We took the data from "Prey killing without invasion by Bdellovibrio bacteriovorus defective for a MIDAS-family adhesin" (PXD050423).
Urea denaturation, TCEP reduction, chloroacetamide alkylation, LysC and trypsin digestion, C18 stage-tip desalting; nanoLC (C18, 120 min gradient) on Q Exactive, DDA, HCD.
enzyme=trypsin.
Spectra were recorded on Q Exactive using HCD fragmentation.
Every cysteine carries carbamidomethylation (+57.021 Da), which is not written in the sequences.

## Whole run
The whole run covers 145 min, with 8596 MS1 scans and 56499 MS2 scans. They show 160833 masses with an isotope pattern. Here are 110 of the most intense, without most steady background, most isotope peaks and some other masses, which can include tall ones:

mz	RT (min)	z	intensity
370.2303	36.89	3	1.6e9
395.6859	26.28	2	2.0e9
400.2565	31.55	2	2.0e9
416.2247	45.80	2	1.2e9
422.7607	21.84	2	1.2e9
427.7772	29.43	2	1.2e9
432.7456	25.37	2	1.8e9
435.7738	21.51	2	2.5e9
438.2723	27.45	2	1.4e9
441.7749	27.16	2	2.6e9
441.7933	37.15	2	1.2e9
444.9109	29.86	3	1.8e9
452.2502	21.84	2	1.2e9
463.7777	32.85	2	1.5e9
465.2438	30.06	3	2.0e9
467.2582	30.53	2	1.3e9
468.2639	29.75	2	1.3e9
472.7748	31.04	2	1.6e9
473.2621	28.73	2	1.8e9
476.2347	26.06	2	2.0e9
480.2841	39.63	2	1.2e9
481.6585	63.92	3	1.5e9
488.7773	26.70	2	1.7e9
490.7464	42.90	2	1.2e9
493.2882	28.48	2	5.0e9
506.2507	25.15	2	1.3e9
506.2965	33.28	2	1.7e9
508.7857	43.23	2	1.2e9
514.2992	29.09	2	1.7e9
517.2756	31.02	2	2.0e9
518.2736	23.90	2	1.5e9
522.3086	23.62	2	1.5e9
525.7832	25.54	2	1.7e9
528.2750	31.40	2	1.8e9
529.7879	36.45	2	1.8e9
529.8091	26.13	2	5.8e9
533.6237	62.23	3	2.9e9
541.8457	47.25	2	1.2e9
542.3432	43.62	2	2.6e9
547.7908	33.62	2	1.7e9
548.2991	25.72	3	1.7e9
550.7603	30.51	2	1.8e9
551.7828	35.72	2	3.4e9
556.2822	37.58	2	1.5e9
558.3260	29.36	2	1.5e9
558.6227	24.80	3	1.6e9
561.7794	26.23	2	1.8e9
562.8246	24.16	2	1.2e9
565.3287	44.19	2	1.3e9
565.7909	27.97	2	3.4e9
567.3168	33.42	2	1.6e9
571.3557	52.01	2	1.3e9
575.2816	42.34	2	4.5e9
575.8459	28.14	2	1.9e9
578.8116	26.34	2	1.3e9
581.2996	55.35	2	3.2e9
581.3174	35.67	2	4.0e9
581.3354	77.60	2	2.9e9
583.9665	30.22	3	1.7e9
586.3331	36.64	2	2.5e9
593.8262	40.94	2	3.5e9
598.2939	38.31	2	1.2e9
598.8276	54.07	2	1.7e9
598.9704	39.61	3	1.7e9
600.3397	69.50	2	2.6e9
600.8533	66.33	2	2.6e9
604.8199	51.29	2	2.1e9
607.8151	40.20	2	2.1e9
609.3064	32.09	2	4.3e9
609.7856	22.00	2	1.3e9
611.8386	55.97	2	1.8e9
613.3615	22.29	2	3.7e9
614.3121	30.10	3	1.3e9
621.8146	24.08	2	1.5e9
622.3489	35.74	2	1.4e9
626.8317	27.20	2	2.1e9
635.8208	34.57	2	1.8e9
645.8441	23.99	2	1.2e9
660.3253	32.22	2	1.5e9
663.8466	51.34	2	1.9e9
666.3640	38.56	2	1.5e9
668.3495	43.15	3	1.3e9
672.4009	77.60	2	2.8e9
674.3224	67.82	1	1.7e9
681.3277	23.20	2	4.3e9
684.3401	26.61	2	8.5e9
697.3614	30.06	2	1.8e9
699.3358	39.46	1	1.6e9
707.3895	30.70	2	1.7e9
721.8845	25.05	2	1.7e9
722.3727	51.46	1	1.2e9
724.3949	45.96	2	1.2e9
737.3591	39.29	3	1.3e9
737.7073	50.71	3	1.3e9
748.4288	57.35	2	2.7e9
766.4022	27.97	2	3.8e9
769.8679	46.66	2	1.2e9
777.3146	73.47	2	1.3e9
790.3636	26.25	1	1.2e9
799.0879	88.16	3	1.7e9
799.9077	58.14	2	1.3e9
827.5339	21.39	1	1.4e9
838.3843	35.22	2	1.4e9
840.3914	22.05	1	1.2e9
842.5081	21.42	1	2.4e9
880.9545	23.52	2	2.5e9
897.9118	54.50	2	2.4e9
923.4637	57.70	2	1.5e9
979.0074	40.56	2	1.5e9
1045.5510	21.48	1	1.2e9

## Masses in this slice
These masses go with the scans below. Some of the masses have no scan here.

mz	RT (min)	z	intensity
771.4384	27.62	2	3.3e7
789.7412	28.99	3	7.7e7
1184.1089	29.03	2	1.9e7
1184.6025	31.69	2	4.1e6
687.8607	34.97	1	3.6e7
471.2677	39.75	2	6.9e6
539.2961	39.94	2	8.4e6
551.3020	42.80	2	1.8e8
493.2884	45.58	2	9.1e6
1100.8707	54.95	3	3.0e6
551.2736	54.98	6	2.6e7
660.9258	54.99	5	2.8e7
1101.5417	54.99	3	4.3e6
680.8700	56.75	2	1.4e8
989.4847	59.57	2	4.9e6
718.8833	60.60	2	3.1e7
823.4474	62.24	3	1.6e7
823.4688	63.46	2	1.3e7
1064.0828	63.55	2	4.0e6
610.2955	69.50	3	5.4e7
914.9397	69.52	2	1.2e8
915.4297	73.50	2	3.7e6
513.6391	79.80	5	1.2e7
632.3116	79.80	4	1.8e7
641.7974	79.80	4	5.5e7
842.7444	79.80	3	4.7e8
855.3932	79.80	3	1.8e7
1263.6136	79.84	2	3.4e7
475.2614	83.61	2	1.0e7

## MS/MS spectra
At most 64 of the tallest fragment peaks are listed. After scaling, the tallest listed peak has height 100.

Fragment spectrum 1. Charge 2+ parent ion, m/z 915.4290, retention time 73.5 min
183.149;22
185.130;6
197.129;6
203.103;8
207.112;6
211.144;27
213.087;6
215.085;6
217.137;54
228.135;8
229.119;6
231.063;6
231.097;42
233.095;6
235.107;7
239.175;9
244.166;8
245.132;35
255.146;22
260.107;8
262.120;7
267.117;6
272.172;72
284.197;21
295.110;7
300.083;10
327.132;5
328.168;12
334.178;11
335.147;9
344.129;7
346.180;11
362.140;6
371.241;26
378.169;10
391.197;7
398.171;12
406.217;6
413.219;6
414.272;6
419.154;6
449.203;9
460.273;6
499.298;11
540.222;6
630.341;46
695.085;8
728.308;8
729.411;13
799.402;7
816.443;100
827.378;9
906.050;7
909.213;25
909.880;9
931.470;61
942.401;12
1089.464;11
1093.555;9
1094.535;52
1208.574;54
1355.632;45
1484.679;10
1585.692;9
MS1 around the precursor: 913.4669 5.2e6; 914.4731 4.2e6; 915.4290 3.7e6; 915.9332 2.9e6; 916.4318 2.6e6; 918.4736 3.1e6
Matched peaks: 272.172: y2 +PR | 371.241: y3 +V | 499.298: y4 +Q | 630.341: y5 +M | 729.411: y6 +V | 816.443: y7 +S | 931.470: y8 +N(deam) | 1094.535: y9 +Y | 1208.574: y10 +N | 1355.632: y11 +F | 1484.679: y12 +E | 245.132: b2 +LM | 346.180: b3 +T | 255.146: y2-NH3 | 328.168: b3-H2O | 217.137: a2 | 197.129: internal VP | 203.103: internal TE-CO | 213.087: internal TE-H2O | 215.085: internal MT-H2O | 228.135: internal QV | 231.097: internal TE | 233.095: internal MT | 260.107: internal MQ | 262.120: internal FN | 344.129: internal MTE-H2O | 362.140: internal MTE | 378.169: internal TEF
Putative peptide: LMTEFNYN(deam)SVMQVPR
Est. probability: 0.99

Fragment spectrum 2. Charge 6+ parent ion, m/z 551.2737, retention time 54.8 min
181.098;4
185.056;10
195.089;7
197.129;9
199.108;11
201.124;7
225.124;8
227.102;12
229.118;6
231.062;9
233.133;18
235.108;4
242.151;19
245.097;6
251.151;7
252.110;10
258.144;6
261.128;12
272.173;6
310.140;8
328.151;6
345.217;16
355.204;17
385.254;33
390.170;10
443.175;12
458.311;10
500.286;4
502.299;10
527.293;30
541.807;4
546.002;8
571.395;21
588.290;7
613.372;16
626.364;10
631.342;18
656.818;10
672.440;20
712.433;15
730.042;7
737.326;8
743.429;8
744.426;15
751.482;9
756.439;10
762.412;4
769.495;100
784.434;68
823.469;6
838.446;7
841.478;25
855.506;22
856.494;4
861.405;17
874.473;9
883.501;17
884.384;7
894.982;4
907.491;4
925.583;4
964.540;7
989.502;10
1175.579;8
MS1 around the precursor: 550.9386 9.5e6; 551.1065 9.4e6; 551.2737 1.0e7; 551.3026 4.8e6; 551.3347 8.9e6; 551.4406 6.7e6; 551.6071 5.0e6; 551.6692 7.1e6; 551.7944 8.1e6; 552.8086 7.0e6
Matched peaks: 861.405: y7 | 989.502: y8 +K | 1175.579: y10 +GE | 588.290: y10++ | 656.818: y11++ +H | 838.446: y14++ +HLL | 894.982: y15++ +L | 242.151: b2 +IQ | 258.144: y2-H2O | 225.124: b2-NH3
Putative peptide: IQPETDDDSIGGHFLHLLHGEKPSQSWEK isolated at M+2
Est. probability: 0.90

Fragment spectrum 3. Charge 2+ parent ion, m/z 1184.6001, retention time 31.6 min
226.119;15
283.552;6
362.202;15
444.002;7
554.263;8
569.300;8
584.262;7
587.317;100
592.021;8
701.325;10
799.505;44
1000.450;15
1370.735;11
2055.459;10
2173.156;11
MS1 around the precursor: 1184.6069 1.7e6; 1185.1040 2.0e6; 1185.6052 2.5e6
Matched peaks: 362.202: y4 | 587.317: y6 +PQ | 554.263: b5 | 701.325: b6 +F | 1000.450: b9 +QGN | 569.300: y6-H2O | 226.119: internal PQ
Putative peptide: SQ(deam)TVHFQGNPVTVANSIPQAGSK
Est. probability: 0.55

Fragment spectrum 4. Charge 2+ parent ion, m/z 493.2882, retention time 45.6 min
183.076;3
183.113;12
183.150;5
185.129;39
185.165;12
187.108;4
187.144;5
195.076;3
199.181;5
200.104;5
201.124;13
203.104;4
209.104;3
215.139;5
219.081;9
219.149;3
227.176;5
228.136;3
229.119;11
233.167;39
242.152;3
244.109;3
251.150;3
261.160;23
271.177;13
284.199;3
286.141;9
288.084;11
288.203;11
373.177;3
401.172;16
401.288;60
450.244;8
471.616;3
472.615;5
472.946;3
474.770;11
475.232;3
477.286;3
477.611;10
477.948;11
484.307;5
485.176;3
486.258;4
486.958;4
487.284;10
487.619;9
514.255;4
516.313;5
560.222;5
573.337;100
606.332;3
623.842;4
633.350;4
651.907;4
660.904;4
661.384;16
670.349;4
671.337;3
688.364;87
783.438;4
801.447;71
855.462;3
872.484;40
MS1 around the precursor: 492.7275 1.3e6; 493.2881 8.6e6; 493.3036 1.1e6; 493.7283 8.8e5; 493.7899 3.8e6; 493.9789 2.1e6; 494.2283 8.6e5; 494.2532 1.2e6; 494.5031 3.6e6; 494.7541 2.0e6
Matched peaks: 288.203: y2 +IR | 401.288: y3 +L | 516.313: y4 +D | 573.337: y5 +G | 688.364: y6 +D | 801.447: y7 +L | 872.484: y8 +A | 185.129: b2 +LA | 271.177: y2-NH3 | 670.349: y6-H2O | 671.337: y6-NH3 | 783.438: y7-H2O | 855.462: y8-NH3 | 199.181: internal LI-CO | 201.124: internal LD-CO | 227.176: internal LI | 229.119: internal LD | 286.141: internal LDG | 288.084: internal DGD
Putative peptide: LALDGDLIR
Est. probability: 0.99

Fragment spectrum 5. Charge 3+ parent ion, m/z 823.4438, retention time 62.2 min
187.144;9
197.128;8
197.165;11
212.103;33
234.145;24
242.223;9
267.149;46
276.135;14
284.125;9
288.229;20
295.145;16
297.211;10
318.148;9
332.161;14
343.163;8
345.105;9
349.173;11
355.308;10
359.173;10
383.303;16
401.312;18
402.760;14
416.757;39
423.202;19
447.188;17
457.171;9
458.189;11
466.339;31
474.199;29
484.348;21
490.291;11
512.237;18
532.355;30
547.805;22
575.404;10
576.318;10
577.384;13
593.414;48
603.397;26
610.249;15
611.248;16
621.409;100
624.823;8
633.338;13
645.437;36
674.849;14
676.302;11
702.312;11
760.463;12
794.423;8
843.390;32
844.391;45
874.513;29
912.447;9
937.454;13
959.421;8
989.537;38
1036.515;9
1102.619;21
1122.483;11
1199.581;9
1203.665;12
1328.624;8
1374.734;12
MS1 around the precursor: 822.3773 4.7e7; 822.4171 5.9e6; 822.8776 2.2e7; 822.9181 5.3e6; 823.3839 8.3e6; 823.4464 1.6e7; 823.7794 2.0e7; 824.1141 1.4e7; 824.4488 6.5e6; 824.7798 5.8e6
Matched peaks: none made
Putative peptide: unassigned

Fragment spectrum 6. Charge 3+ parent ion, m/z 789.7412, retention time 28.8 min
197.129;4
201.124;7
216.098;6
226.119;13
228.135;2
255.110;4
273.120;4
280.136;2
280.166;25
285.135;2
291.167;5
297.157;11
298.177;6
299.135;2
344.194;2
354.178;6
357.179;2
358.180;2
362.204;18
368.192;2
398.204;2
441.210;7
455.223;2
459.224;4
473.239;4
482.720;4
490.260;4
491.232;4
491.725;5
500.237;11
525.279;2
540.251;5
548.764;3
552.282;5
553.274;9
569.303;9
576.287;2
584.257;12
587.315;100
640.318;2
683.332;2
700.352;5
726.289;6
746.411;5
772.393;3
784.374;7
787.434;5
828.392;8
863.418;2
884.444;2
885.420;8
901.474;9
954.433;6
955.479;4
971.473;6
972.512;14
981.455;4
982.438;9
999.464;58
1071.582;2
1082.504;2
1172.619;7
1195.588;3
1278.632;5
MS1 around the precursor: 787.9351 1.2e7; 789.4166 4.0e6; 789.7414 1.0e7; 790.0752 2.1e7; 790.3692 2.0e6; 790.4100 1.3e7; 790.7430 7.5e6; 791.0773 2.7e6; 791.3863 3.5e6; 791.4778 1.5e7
Matched peaks: 291.167: y3 +GSK | 362.204: y4 +A | 490.260: y5 +Q | 587.315: y6 +P | 787.434: y8 +SI | 901.474: y9 +N | 972.512: y10 +A | 1071.582: y11 +V | 1172.619: y12 +T | 216.098: b2 +SQ | 553.274: b5 +TVH | 885.420: b8 +FQG | 999.464: b9 +N | 500.237: b9++ | 548.764: b10++ +P | 1195.588: b11 +V | 344.194: y4-H2O | 473.239: y5-NH3 | 569.303: y6-H2O | 884.444: y9-NH3 | 955.479: y10-NH3 | 299.135: b3-H2O | 398.204: b4-H2O | 981.455: b9-H2O | 982.438: b9-NH3 | 491.232: b9-H2O++ | 491.725: b9-NH3++ | 540.251: b10-NH3++ | 1278.632: b12-H2O | 525.279: a5 | 971.473: a9 | 197.129: internal PV | 201.124: internal TV | 226.119: internal PQ | 255.110: internal ANS-H2O | 273.120: internal ANS | 280.166: internal PVT-H2O | 285.135: internal HF | 297.157: internal PQA | 298.177: internal PVT | 354.178: internal PQAG | 368.192: internal GNPV | 441.210: internal PQAGS
Putative peptide: SQTVHFQGNPVTVANSIPQAGSK
Est. probability: 0.99

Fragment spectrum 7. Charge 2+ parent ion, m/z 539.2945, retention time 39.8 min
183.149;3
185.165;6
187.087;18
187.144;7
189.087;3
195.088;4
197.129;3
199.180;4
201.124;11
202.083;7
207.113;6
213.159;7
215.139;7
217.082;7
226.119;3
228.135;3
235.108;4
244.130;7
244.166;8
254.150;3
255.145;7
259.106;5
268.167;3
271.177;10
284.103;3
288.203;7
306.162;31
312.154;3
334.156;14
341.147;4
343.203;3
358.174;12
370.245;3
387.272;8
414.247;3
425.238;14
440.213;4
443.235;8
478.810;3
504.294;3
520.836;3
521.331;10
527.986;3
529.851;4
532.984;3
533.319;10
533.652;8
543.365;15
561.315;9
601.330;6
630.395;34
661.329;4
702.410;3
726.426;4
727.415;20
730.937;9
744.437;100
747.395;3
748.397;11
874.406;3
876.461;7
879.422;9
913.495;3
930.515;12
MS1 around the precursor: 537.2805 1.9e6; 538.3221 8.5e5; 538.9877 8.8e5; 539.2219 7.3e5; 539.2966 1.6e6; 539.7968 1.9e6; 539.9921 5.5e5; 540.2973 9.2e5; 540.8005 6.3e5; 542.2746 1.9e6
Matched peaks: 288.203: y2 +IR | 387.272: y3 +V | 543.365: y5 +GV | 630.395: y6 +S | 744.437: y7 +N | 930.515: y8 +W | 334.156: b2 +FW | 271.177: y2-NH3 | 370.245: y3-NH3 | 726.426: y7-H2O | 727.415: y7-NH3 | 913.495: y8-NH3 | 306.162: a2 | 185.165: internal VI-CO | 202.083: internal NS | 213.159: internal VI | 226.119: internal SGV-H2O | 244.130: internal SGV | 259.106: internal NSG | 358.174: internal NSGV
Putative peptide: FWNSGVVIR
Est. probability: 0.99

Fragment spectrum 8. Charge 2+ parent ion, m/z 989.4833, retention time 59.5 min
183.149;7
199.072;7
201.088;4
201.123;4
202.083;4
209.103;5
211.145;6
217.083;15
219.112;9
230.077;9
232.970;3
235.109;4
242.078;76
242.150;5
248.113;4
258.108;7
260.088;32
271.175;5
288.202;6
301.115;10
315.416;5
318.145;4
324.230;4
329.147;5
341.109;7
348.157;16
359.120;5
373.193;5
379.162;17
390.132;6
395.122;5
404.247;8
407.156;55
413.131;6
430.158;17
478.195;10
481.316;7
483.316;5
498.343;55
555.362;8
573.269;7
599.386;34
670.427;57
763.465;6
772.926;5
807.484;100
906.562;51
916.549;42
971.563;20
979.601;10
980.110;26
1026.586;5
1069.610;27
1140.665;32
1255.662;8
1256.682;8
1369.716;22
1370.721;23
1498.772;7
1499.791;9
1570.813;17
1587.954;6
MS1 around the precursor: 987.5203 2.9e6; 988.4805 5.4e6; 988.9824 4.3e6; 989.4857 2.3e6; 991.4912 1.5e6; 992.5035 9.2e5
Matched peaks: none made
Putative peptide: none found

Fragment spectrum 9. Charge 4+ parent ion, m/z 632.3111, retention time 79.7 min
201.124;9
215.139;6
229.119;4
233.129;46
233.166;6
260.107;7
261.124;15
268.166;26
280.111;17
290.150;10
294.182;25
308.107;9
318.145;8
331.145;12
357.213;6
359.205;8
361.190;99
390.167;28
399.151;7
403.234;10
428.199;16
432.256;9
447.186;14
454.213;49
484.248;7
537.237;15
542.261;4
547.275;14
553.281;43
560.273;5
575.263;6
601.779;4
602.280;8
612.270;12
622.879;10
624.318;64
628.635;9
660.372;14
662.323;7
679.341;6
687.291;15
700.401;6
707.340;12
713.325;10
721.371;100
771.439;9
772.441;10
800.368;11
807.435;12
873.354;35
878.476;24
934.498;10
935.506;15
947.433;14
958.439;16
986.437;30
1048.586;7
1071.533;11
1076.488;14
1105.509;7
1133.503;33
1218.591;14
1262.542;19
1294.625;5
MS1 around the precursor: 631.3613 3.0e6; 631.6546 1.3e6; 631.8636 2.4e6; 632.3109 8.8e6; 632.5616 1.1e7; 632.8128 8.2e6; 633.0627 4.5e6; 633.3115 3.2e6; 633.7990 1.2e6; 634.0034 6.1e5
Matched peaks: 294.182: y2 +FK | 454.213: y3 +C | 553.281: y4 +V | 624.318: y5 +A | 721.371: y6 +P | 361.190: y6++ | 268.166: b3 +LGP | 560.273: b5 +YE | 707.340: b6 +F | 1294.625: b11 | 542.261: b5-H2O | 318.145: internal GPY | 331.145: internal AVC | 390.167: internal PYE | 399.151: internal PDEG | 428.199: internal PAVC | 447.186: internal GPYE | 537.237: internal PYEF | 575.263: internal PAVCF
Putative peptide: LGPYEFICTGRPDEGIPAVCFK
Est. probability: 0.90

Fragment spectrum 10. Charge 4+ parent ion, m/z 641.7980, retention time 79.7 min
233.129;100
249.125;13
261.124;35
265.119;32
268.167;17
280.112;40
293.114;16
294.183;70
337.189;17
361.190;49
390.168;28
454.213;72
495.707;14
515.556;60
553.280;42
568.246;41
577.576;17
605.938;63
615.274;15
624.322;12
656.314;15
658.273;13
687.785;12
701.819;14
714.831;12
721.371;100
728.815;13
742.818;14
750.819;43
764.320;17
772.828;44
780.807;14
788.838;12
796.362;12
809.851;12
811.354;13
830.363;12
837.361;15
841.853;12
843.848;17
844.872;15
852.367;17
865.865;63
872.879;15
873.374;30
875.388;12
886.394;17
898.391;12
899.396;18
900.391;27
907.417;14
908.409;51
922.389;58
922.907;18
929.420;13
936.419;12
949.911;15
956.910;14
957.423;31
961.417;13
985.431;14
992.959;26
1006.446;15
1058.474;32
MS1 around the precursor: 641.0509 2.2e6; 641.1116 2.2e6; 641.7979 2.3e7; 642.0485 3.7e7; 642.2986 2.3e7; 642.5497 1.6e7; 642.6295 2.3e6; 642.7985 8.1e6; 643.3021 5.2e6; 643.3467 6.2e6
Relative to scan 9, the neutral mass is about 37.95 Da heavier. The peaks in common include that scan's b3, y2, y3, y4, y5, y6 and y6++.
Matched peaks: 294.183: y2 +FK | 454.213: y3 +C | 553.280: y4 +V | 624.322: y5 +A | 721.371: y6 +P | 361.190: y6++ | 1058.474: y9 +E(ca)GI | 872.879: y15++ | 929.420: y16++ +I | 268.167: b3 +LGP | 837.361: b14++ | 865.865: b15++ +G | 1006.446: b18++ +IPA | 390.168: internal PYE | 873.374: y15++ isotope
Putative peptide: LGPYEFICTGRPDEGIPAVCFK with a calcium ion in place of two protons (+37.947 Da) (unlocalised)
Est. probability: 0.90

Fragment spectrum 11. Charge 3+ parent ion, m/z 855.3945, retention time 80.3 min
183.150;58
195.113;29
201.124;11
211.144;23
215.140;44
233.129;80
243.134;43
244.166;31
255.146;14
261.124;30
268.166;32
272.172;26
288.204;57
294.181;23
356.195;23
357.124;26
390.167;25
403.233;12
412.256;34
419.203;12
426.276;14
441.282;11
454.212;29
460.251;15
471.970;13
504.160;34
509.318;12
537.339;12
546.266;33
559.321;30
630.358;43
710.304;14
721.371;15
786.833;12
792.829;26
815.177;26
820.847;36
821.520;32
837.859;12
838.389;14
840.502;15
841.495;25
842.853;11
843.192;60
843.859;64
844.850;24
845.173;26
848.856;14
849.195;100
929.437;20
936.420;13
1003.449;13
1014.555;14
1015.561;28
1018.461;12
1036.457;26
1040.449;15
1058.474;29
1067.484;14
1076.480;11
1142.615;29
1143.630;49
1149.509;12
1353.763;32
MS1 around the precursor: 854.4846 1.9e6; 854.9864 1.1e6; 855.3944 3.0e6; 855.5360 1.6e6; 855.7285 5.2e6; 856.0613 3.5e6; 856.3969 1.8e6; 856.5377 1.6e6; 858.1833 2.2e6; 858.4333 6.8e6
Matched peaks: 294.181: y2 +FK | 454.212: y3 +C | 721.371: y6 +PAV | 1058.474: y9 +E(ca)GI | 929.437: y16++ | 1067.484: y18++ +EF | 268.166: b3 +LGP | 1040.449: y9-H2O
Putative peptide: LGPYEFICTGRPDEGIPAVCFK with a calcium ion in place of two protons (+37.947 Da) (unlocalised)
Est. probability: 0.40

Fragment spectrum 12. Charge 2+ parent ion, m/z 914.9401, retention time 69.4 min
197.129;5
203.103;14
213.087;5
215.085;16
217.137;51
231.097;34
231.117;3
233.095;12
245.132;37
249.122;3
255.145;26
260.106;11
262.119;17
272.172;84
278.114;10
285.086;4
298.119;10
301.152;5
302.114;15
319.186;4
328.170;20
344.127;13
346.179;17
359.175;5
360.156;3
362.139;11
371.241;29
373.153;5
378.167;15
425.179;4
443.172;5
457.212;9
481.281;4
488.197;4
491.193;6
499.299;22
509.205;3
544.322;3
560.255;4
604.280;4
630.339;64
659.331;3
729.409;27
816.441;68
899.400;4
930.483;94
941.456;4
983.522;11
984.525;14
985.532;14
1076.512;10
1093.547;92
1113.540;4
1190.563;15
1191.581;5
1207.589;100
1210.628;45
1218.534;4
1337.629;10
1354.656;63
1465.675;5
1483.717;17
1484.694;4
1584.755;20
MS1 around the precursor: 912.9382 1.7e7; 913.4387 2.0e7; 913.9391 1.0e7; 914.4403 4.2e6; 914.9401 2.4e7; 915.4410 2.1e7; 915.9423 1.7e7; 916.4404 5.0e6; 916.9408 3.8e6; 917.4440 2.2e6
Relative to scan 1, this peptide measures about 0.98 Da lighter. The peaks in common include scan 1's b2, b3, y2, y3, y4, y5, y6 and y7. Moved by the same mass: that scan's y8 to 930.483, y9 to 1093.547, y10 to 1207.589, y11 to 1354.656.
Matched peaks: 272.172: y2 +PR | 371.241: y3 +V | 499.299: y4 +Q | 630.339: y5 +M | 729.409: y6 +V | 816.441: y7 +S | 930.483: y8 +N | 1093.547: y9 +Y | 1207.589: y10 +N | 1354.656: y11 +F | 1584.755: y13 +TE | 245.132: b2 +LM | 346.179: b3 +T | 899.400: b7 | 255.145: y2-NH3 | 1076.512: y9-NH3 | 1190.563: y10-NH3 | 1337.629: y11-NH3 | 328.170: b3-H2O | 457.212: b4-H2O | 604.280: b5-H2O | 217.137: a2 | 197.129: internal VP | 203.103: internal TE-CO | 213.087: internal TE-H2O | 215.085: internal MT-H2O | 231.097: internal TE | 231.117: internal VM | 233.095: internal MT | 260.106: internal MQ | 262.119: internal FN | 278.114: internal NY | 301.152: internal NSV | 344.127: internal MTE-H2O | 359.175: internal VMQ | 360.156: internal TEF-H2O | 362.139: internal MTE | 378.167: internal TEF | 425.179: internal FNY | 509.205: internal MTEF
Putative peptide: LMTEFNYNSVMQVPR
Est. probability: 0.99

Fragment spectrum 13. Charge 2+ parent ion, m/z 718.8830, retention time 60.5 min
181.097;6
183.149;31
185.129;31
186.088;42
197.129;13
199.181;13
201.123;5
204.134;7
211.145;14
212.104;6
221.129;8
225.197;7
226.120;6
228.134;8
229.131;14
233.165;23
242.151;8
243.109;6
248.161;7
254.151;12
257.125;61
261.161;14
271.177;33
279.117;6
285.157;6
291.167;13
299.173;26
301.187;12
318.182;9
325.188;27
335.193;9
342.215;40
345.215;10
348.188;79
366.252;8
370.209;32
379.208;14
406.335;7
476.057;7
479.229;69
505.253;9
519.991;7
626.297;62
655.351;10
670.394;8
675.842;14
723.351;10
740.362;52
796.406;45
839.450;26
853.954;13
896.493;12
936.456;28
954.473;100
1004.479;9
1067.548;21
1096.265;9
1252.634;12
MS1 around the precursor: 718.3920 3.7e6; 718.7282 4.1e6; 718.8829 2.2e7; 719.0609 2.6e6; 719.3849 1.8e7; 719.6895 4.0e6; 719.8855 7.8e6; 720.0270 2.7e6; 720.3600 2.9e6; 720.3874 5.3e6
Matched peaks: 204.134: y2 +GK | 291.167: y3 +S | 348.188: y4 +G | 479.229: y5 +M | 626.297: y6 +F | 796.406: y8 +GL | 954.473: y10 +GT | 1067.548: y11 +I | 1252.634: y14 +GGA | 185.129: b2 +AI | 242.151: b3 +G | 299.173: b4 +G | 370.209: b5 +A | 936.456: y10-H2O | 271.177: a4 | 342.215: a5 | 186.088: internal GGA | 228.134: internal IGG | 233.165: internal LF-CO | 261.161: internal LF | 279.117: internal FM | 318.182: internal GLF
Putative peptide: AIGGAIGTGLFMGSGK
Est. probability: 0.99

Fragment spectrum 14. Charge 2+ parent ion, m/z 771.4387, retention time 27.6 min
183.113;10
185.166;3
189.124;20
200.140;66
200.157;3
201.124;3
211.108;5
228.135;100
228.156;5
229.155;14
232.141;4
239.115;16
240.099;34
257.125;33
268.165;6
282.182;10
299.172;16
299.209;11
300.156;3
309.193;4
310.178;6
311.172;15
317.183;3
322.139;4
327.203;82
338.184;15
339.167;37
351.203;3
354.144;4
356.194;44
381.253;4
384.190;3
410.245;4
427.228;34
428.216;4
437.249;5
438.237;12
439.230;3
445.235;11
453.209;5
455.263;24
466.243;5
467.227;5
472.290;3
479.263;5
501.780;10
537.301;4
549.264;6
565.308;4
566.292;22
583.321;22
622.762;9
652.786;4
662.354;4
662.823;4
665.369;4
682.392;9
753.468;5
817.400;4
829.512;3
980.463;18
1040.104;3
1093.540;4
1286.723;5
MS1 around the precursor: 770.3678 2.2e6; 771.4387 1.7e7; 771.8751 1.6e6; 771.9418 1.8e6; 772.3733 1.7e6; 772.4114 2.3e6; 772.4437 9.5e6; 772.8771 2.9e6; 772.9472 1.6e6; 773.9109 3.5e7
Matched peaks: none made
Putative peptide: no peptide assigned

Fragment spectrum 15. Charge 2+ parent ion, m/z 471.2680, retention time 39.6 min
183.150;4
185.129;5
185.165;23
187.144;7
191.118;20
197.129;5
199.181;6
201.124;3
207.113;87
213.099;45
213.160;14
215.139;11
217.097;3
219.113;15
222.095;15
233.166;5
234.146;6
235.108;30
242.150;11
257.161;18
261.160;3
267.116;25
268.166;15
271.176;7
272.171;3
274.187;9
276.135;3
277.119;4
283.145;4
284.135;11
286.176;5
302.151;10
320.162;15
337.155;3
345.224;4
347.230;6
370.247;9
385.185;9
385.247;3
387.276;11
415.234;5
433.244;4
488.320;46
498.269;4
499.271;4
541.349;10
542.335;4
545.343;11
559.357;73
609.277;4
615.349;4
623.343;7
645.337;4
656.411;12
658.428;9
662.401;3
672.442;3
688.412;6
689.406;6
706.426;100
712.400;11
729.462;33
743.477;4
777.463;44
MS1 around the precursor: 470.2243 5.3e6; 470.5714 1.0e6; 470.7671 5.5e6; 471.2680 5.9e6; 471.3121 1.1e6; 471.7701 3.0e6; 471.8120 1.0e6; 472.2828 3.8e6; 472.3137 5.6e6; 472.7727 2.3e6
Matched peaks: none made
Putative peptide: not identified

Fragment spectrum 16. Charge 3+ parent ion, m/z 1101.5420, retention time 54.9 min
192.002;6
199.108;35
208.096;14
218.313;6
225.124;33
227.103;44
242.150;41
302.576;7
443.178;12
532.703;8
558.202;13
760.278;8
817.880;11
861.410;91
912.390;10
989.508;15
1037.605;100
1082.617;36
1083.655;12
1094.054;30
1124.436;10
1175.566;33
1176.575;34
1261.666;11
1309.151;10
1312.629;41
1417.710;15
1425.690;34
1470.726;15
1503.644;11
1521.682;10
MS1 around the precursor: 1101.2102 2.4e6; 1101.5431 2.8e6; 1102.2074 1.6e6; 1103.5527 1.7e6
Matched peaks: 861.410: y7 | 989.508: y8 +K | 1175.566: y10 +GE | 1312.629: y11 +H | 1425.690: y12 +L | 1094.054: y19++ | 1309.151: y23++ | 242.150: b2 +IQ | 225.124: b2-NH3 | 199.108: internal PE-CO | 227.103: internal PE | 443.178: internal PETD | 558.202: internal PETDD | 1176.575: y10 isotope
Putative peptide: IQPETDDDSIGGHFLHLLHGEKPSQSWEK isolated at M+2
Est. probability: 0.90

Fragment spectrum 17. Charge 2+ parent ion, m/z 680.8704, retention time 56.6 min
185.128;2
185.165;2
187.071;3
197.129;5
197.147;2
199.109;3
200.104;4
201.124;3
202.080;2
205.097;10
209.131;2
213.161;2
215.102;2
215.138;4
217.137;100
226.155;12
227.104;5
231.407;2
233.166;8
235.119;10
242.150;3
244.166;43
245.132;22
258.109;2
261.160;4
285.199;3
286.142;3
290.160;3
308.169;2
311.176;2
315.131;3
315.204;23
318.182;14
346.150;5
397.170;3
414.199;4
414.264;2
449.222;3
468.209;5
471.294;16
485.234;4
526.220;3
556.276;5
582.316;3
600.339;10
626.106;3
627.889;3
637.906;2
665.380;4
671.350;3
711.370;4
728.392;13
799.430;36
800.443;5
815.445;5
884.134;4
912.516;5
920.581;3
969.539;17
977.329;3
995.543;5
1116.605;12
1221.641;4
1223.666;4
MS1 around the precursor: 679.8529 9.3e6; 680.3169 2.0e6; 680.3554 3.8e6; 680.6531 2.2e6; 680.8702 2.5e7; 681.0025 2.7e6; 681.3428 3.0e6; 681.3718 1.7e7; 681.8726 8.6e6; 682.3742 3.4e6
Matched peaks: 244.166: y2 +PK | 315.204: y3 +A | 471.294: y5 +GV | 600.339: y6 +E | 728.392: y7 +Q | 799.430: y8 +A | 912.516: y9 +L | 969.539: y10 +G | 1116.605: y11 +F | 245.132: b2 +ML | 449.222: b4 +FG | 226.155: y2-H2O | 582.316: y6-H2O | 711.370: y7-NH3 | 217.137: a2 | 185.128: internal LA | 187.071: internal EG | 200.104: internal AQ | 205.097: internal FG | 233.166: internal LF-CO | 242.150: internal GLA | 258.109: internal QE | 261.160: internal LF | 286.142: internal EGV | 315.131: internal QEG | 318.182: internal LFG | 414.199: internal QEGV
Putative peptide: MLFGLAQEGVAPK
Est. probability: 0.99

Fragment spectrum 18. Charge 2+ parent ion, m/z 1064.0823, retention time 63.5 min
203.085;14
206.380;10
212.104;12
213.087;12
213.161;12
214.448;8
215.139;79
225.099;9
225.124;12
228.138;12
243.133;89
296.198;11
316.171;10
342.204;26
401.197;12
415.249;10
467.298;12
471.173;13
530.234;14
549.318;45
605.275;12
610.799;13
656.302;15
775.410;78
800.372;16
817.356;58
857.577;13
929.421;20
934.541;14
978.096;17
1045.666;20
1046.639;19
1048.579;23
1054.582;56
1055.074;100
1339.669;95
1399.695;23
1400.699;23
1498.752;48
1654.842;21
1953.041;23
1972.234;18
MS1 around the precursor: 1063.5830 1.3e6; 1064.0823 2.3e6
Matched peaks: 549.318: y4 | 775.410: y6 +PE | 243.133: b2 +EL | 342.204: b3 +V | 934.541: b9 | 1048.579: b10 +N | 1399.695: y11-NH3 | 1498.752: y12-NH3 | 1654.842: y14-NH3 | 225.124: b2-H2O | 215.139: a2 | 1054.582: precursor-H2O++ | 1055.074: precursor-NH3++ | 213.161: internal LV | 225.099: internal SH | 1400.699: y11-NH3 isotope
Putative peptide: ELVLGVVSHNFRPEFINR isolated at M+1
Est. probability: 0.90

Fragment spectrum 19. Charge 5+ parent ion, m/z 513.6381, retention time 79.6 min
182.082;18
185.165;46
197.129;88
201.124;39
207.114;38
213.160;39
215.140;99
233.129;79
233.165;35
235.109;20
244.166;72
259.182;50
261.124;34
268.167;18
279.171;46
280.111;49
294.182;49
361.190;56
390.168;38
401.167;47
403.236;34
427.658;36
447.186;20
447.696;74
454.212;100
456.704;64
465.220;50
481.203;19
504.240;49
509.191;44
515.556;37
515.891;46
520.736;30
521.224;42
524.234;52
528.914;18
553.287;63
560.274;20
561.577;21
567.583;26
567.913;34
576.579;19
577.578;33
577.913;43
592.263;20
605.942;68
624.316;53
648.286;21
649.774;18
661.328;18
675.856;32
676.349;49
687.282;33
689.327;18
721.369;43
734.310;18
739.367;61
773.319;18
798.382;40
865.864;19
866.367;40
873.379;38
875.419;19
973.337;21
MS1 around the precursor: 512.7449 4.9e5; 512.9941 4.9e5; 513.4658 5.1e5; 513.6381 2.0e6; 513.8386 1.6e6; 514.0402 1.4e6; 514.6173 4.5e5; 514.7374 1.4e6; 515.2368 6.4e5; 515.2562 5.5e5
Matched peaks: 294.182: y2 +FK | 454.212: y3 +C | 553.287: y4 +V | 624.316: y5 +A | 721.369: y6 +P | 361.190: y6++ | 528.914: y14+++ | 268.167: b3 +LGP | 560.274: b5 +YE | 865.864: b15++ | 520.736: y9-H2O++ | 521.224: y9-NH3++ | 689.327: b6-H2O | 390.168: internal PYE | 447.186: internal GPYE | 866.367: b15++ isotope
Putative peptide: LGPYEFICTGRPDEGIPAVCFK and a calcium ion in place of two protons (+37.947 Da), position not fixed by the fragments
Est. probability: 0.40

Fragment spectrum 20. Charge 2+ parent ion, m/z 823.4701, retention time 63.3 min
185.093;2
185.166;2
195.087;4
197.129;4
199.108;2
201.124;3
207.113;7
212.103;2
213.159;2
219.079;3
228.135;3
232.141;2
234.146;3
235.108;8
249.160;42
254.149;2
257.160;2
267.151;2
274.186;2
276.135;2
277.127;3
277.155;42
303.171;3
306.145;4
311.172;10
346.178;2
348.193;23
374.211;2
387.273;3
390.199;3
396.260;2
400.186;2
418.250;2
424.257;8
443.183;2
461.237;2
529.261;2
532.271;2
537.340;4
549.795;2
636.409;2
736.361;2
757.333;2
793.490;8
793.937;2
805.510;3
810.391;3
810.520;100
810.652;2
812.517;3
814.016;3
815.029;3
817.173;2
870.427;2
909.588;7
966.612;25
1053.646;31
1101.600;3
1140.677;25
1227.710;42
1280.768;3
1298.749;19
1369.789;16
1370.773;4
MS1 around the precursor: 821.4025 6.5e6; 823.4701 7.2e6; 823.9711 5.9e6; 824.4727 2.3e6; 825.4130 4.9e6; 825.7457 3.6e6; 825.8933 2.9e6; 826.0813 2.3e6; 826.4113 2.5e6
Matched peaks: 274.186: y2 +VR | 387.273: y3 +L | 810.520: y7 | 909.588: y8 +V | 966.612: y9 +G | 1053.646: y10 +S | 1140.677: y11 +S | 1227.710: y12 +S | 1298.749: y13 +A | 1369.789: y14 +A | 277.155: b2 +LY | 348.193: b3 +A | 257.160: y2-NH3 | 793.490: y7-NH3 | 249.160: a2 | 185.166: internal LV-CO | 197.129: internal VP | 207.113: internal YA-CO | 213.159: internal LV | 228.135: internal NL | 235.108: internal YA | 254.149: internal GVP | 306.145: internal YAA | 311.172: internal PVN | 424.257: internal PVNL | 537.340: internal PVNLL | 636.409: internal PVNLLV
Putative peptide: LYAASSSGVPVNLLVR
Est. probability: 0.99

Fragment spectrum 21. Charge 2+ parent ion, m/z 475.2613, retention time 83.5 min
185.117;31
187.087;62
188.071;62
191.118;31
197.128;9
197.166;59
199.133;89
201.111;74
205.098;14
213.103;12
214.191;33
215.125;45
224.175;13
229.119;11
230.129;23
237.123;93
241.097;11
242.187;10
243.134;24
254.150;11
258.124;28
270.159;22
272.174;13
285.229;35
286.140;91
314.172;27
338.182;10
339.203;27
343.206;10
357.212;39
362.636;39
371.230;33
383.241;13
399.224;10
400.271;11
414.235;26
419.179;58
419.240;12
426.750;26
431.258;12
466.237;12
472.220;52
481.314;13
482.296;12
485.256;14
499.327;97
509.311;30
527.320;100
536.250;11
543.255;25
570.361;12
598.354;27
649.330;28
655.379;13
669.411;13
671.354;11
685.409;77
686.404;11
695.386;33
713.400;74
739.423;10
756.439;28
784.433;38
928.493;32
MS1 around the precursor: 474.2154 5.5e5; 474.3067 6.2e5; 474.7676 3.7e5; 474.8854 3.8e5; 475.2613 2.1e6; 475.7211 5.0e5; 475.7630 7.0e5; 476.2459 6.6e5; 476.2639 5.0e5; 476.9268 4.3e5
Matched peaks: 237.123: y2 +AF | 242.187: b2 +KL | 357.212: b3 +D | 414.235: b4 +G | 527.320: b5 +L | 713.400: b6 +W | 784.433: b7 +A | 224.175: b2-H2O | 339.203: b3-H2O | 509.311: b5-H2O | 695.386: b6-H2O | 214.191: a2 | 499.327: a5 | 756.439: a7 | 286.140: internal LDG | 399.224: internal LDGL | 472.220: internal DGLW
Putative peptide: KLDGLWAF
Est. probability: 0.98

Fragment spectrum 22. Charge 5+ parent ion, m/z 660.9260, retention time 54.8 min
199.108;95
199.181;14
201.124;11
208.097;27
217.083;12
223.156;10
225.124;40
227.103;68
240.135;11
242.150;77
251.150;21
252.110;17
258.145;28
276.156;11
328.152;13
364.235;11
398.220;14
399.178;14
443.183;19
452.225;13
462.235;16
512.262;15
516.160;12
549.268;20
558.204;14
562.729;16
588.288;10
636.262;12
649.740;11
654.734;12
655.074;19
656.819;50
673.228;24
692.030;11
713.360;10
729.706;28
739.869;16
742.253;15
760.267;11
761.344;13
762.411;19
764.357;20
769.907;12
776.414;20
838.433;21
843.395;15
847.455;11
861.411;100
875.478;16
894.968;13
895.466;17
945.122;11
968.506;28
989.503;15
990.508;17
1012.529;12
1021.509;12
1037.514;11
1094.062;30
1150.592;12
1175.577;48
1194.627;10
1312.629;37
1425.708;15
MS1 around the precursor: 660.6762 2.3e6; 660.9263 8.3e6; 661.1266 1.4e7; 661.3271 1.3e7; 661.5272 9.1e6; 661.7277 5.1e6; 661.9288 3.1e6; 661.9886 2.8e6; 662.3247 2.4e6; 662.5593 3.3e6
Matched peaks: 276.156: y2 +EK | 462.235: y3 +W | 549.268: y4 +S | 764.357: y6 +SQ | 861.411: y7 +P | 989.503: y8 +K | 1175.577: y10 +GE | 588.288: y10++ | 1312.629: y11 +H | 656.819: y11++ | 1425.708: y12 +L | 713.360: y12++ | 769.907: y13++ +L | 838.433: y14++ +H | 894.968: y15++ +L | 968.506: y16++ +F | 1094.062: y19++ +GGH | 729.706: y19+++ | 1150.592: y20++ +I | 945.122: y25+++ | 242.150: b2 +IQ | 258.145: y2-H2O | 843.395: y7-H2O | 225.124: b2-NH3 | 199.108: internal PE-CO | 201.124: internal SI | 217.083: internal TD | 223.156: internal LH-CO | 227.103: internal PE | 251.150: internal LH | 252.110: internal GGH | 328.152: internal PET | 364.235: internal LHL | 398.220: internal HFL | 399.178: internal GGHF | 452.225: internal HGEK | 558.204: internal PETDD | 673.228: internal PETDDD | 895.466: y15++ isotope | 990.508: y8 isotope
Putative peptide: IQPETDDDSIGGHFLHLLHGEKPSQSWEK
Est. probability: 0.99

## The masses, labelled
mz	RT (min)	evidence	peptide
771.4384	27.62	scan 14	unlabelled
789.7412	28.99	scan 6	SQTVHFQGNPVTVANSIPQAGSK
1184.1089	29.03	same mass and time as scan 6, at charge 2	SQTVHFQGNPVTVANSIPQAGSK
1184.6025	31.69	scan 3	SQ(deam)TVHFQGNPVTVANSIPQAGSK (uncertain)
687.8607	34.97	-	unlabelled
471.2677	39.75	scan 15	unlabelled
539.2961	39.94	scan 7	FWNSGVVIR
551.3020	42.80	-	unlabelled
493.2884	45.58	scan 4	LALDGDLIR
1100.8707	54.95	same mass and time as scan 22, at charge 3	IQPETDDDSIGGHFLHLLHGEKPSQSWEK
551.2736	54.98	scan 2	IQPETDDDSIGGHFLHLLHGEKPSQSWEK isolated at M+2
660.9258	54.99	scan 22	IQPETDDDSIGGHFLHLLHGEKPSQSWEK
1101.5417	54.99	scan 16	IQPETDDDSIGGHFLHLLHGEKPSQSWEK isolated at M+2
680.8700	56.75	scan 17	MLFGLAQEGVAPK
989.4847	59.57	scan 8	unlabelled
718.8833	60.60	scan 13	AIGGAIGTGLFMGSGK
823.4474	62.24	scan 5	unlabelled
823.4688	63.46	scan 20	LYAASSSGVPVNLLVR
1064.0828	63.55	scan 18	ELVLGVVSHNFRPEFINR isolated at M+1
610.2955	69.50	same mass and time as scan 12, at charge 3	LMTEFNYNSVMQVPR
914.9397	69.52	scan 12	LMTEFNYNSVMQVPR
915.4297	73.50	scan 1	LMTEFNYN(deam)SVMQVPR
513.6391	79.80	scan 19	LGPYEFICTGRPDEGIPAVCFK plus a calcium ion in place of two protons (+37.947 Da), site not determined (only a guess)
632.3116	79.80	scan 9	LGPYEFICTGRPDEGIPAVCFK
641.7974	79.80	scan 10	LGPYEFICTGRPDEGIPAVCFK with a calcium ion in place of two protons (+37.947 Da) (unlocalised)
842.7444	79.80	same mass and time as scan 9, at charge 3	LGPYEFICTGRPDEGIPAVCFK
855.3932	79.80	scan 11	LGPYEFICTGRPDEGIPAVCFK + a calcium ion in place of two protons (+37.947 Da) (site open) (only a guess)
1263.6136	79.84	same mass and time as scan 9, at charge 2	LGPYEFICTGRPDEGIPAVCFK
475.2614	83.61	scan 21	KLDGLWAF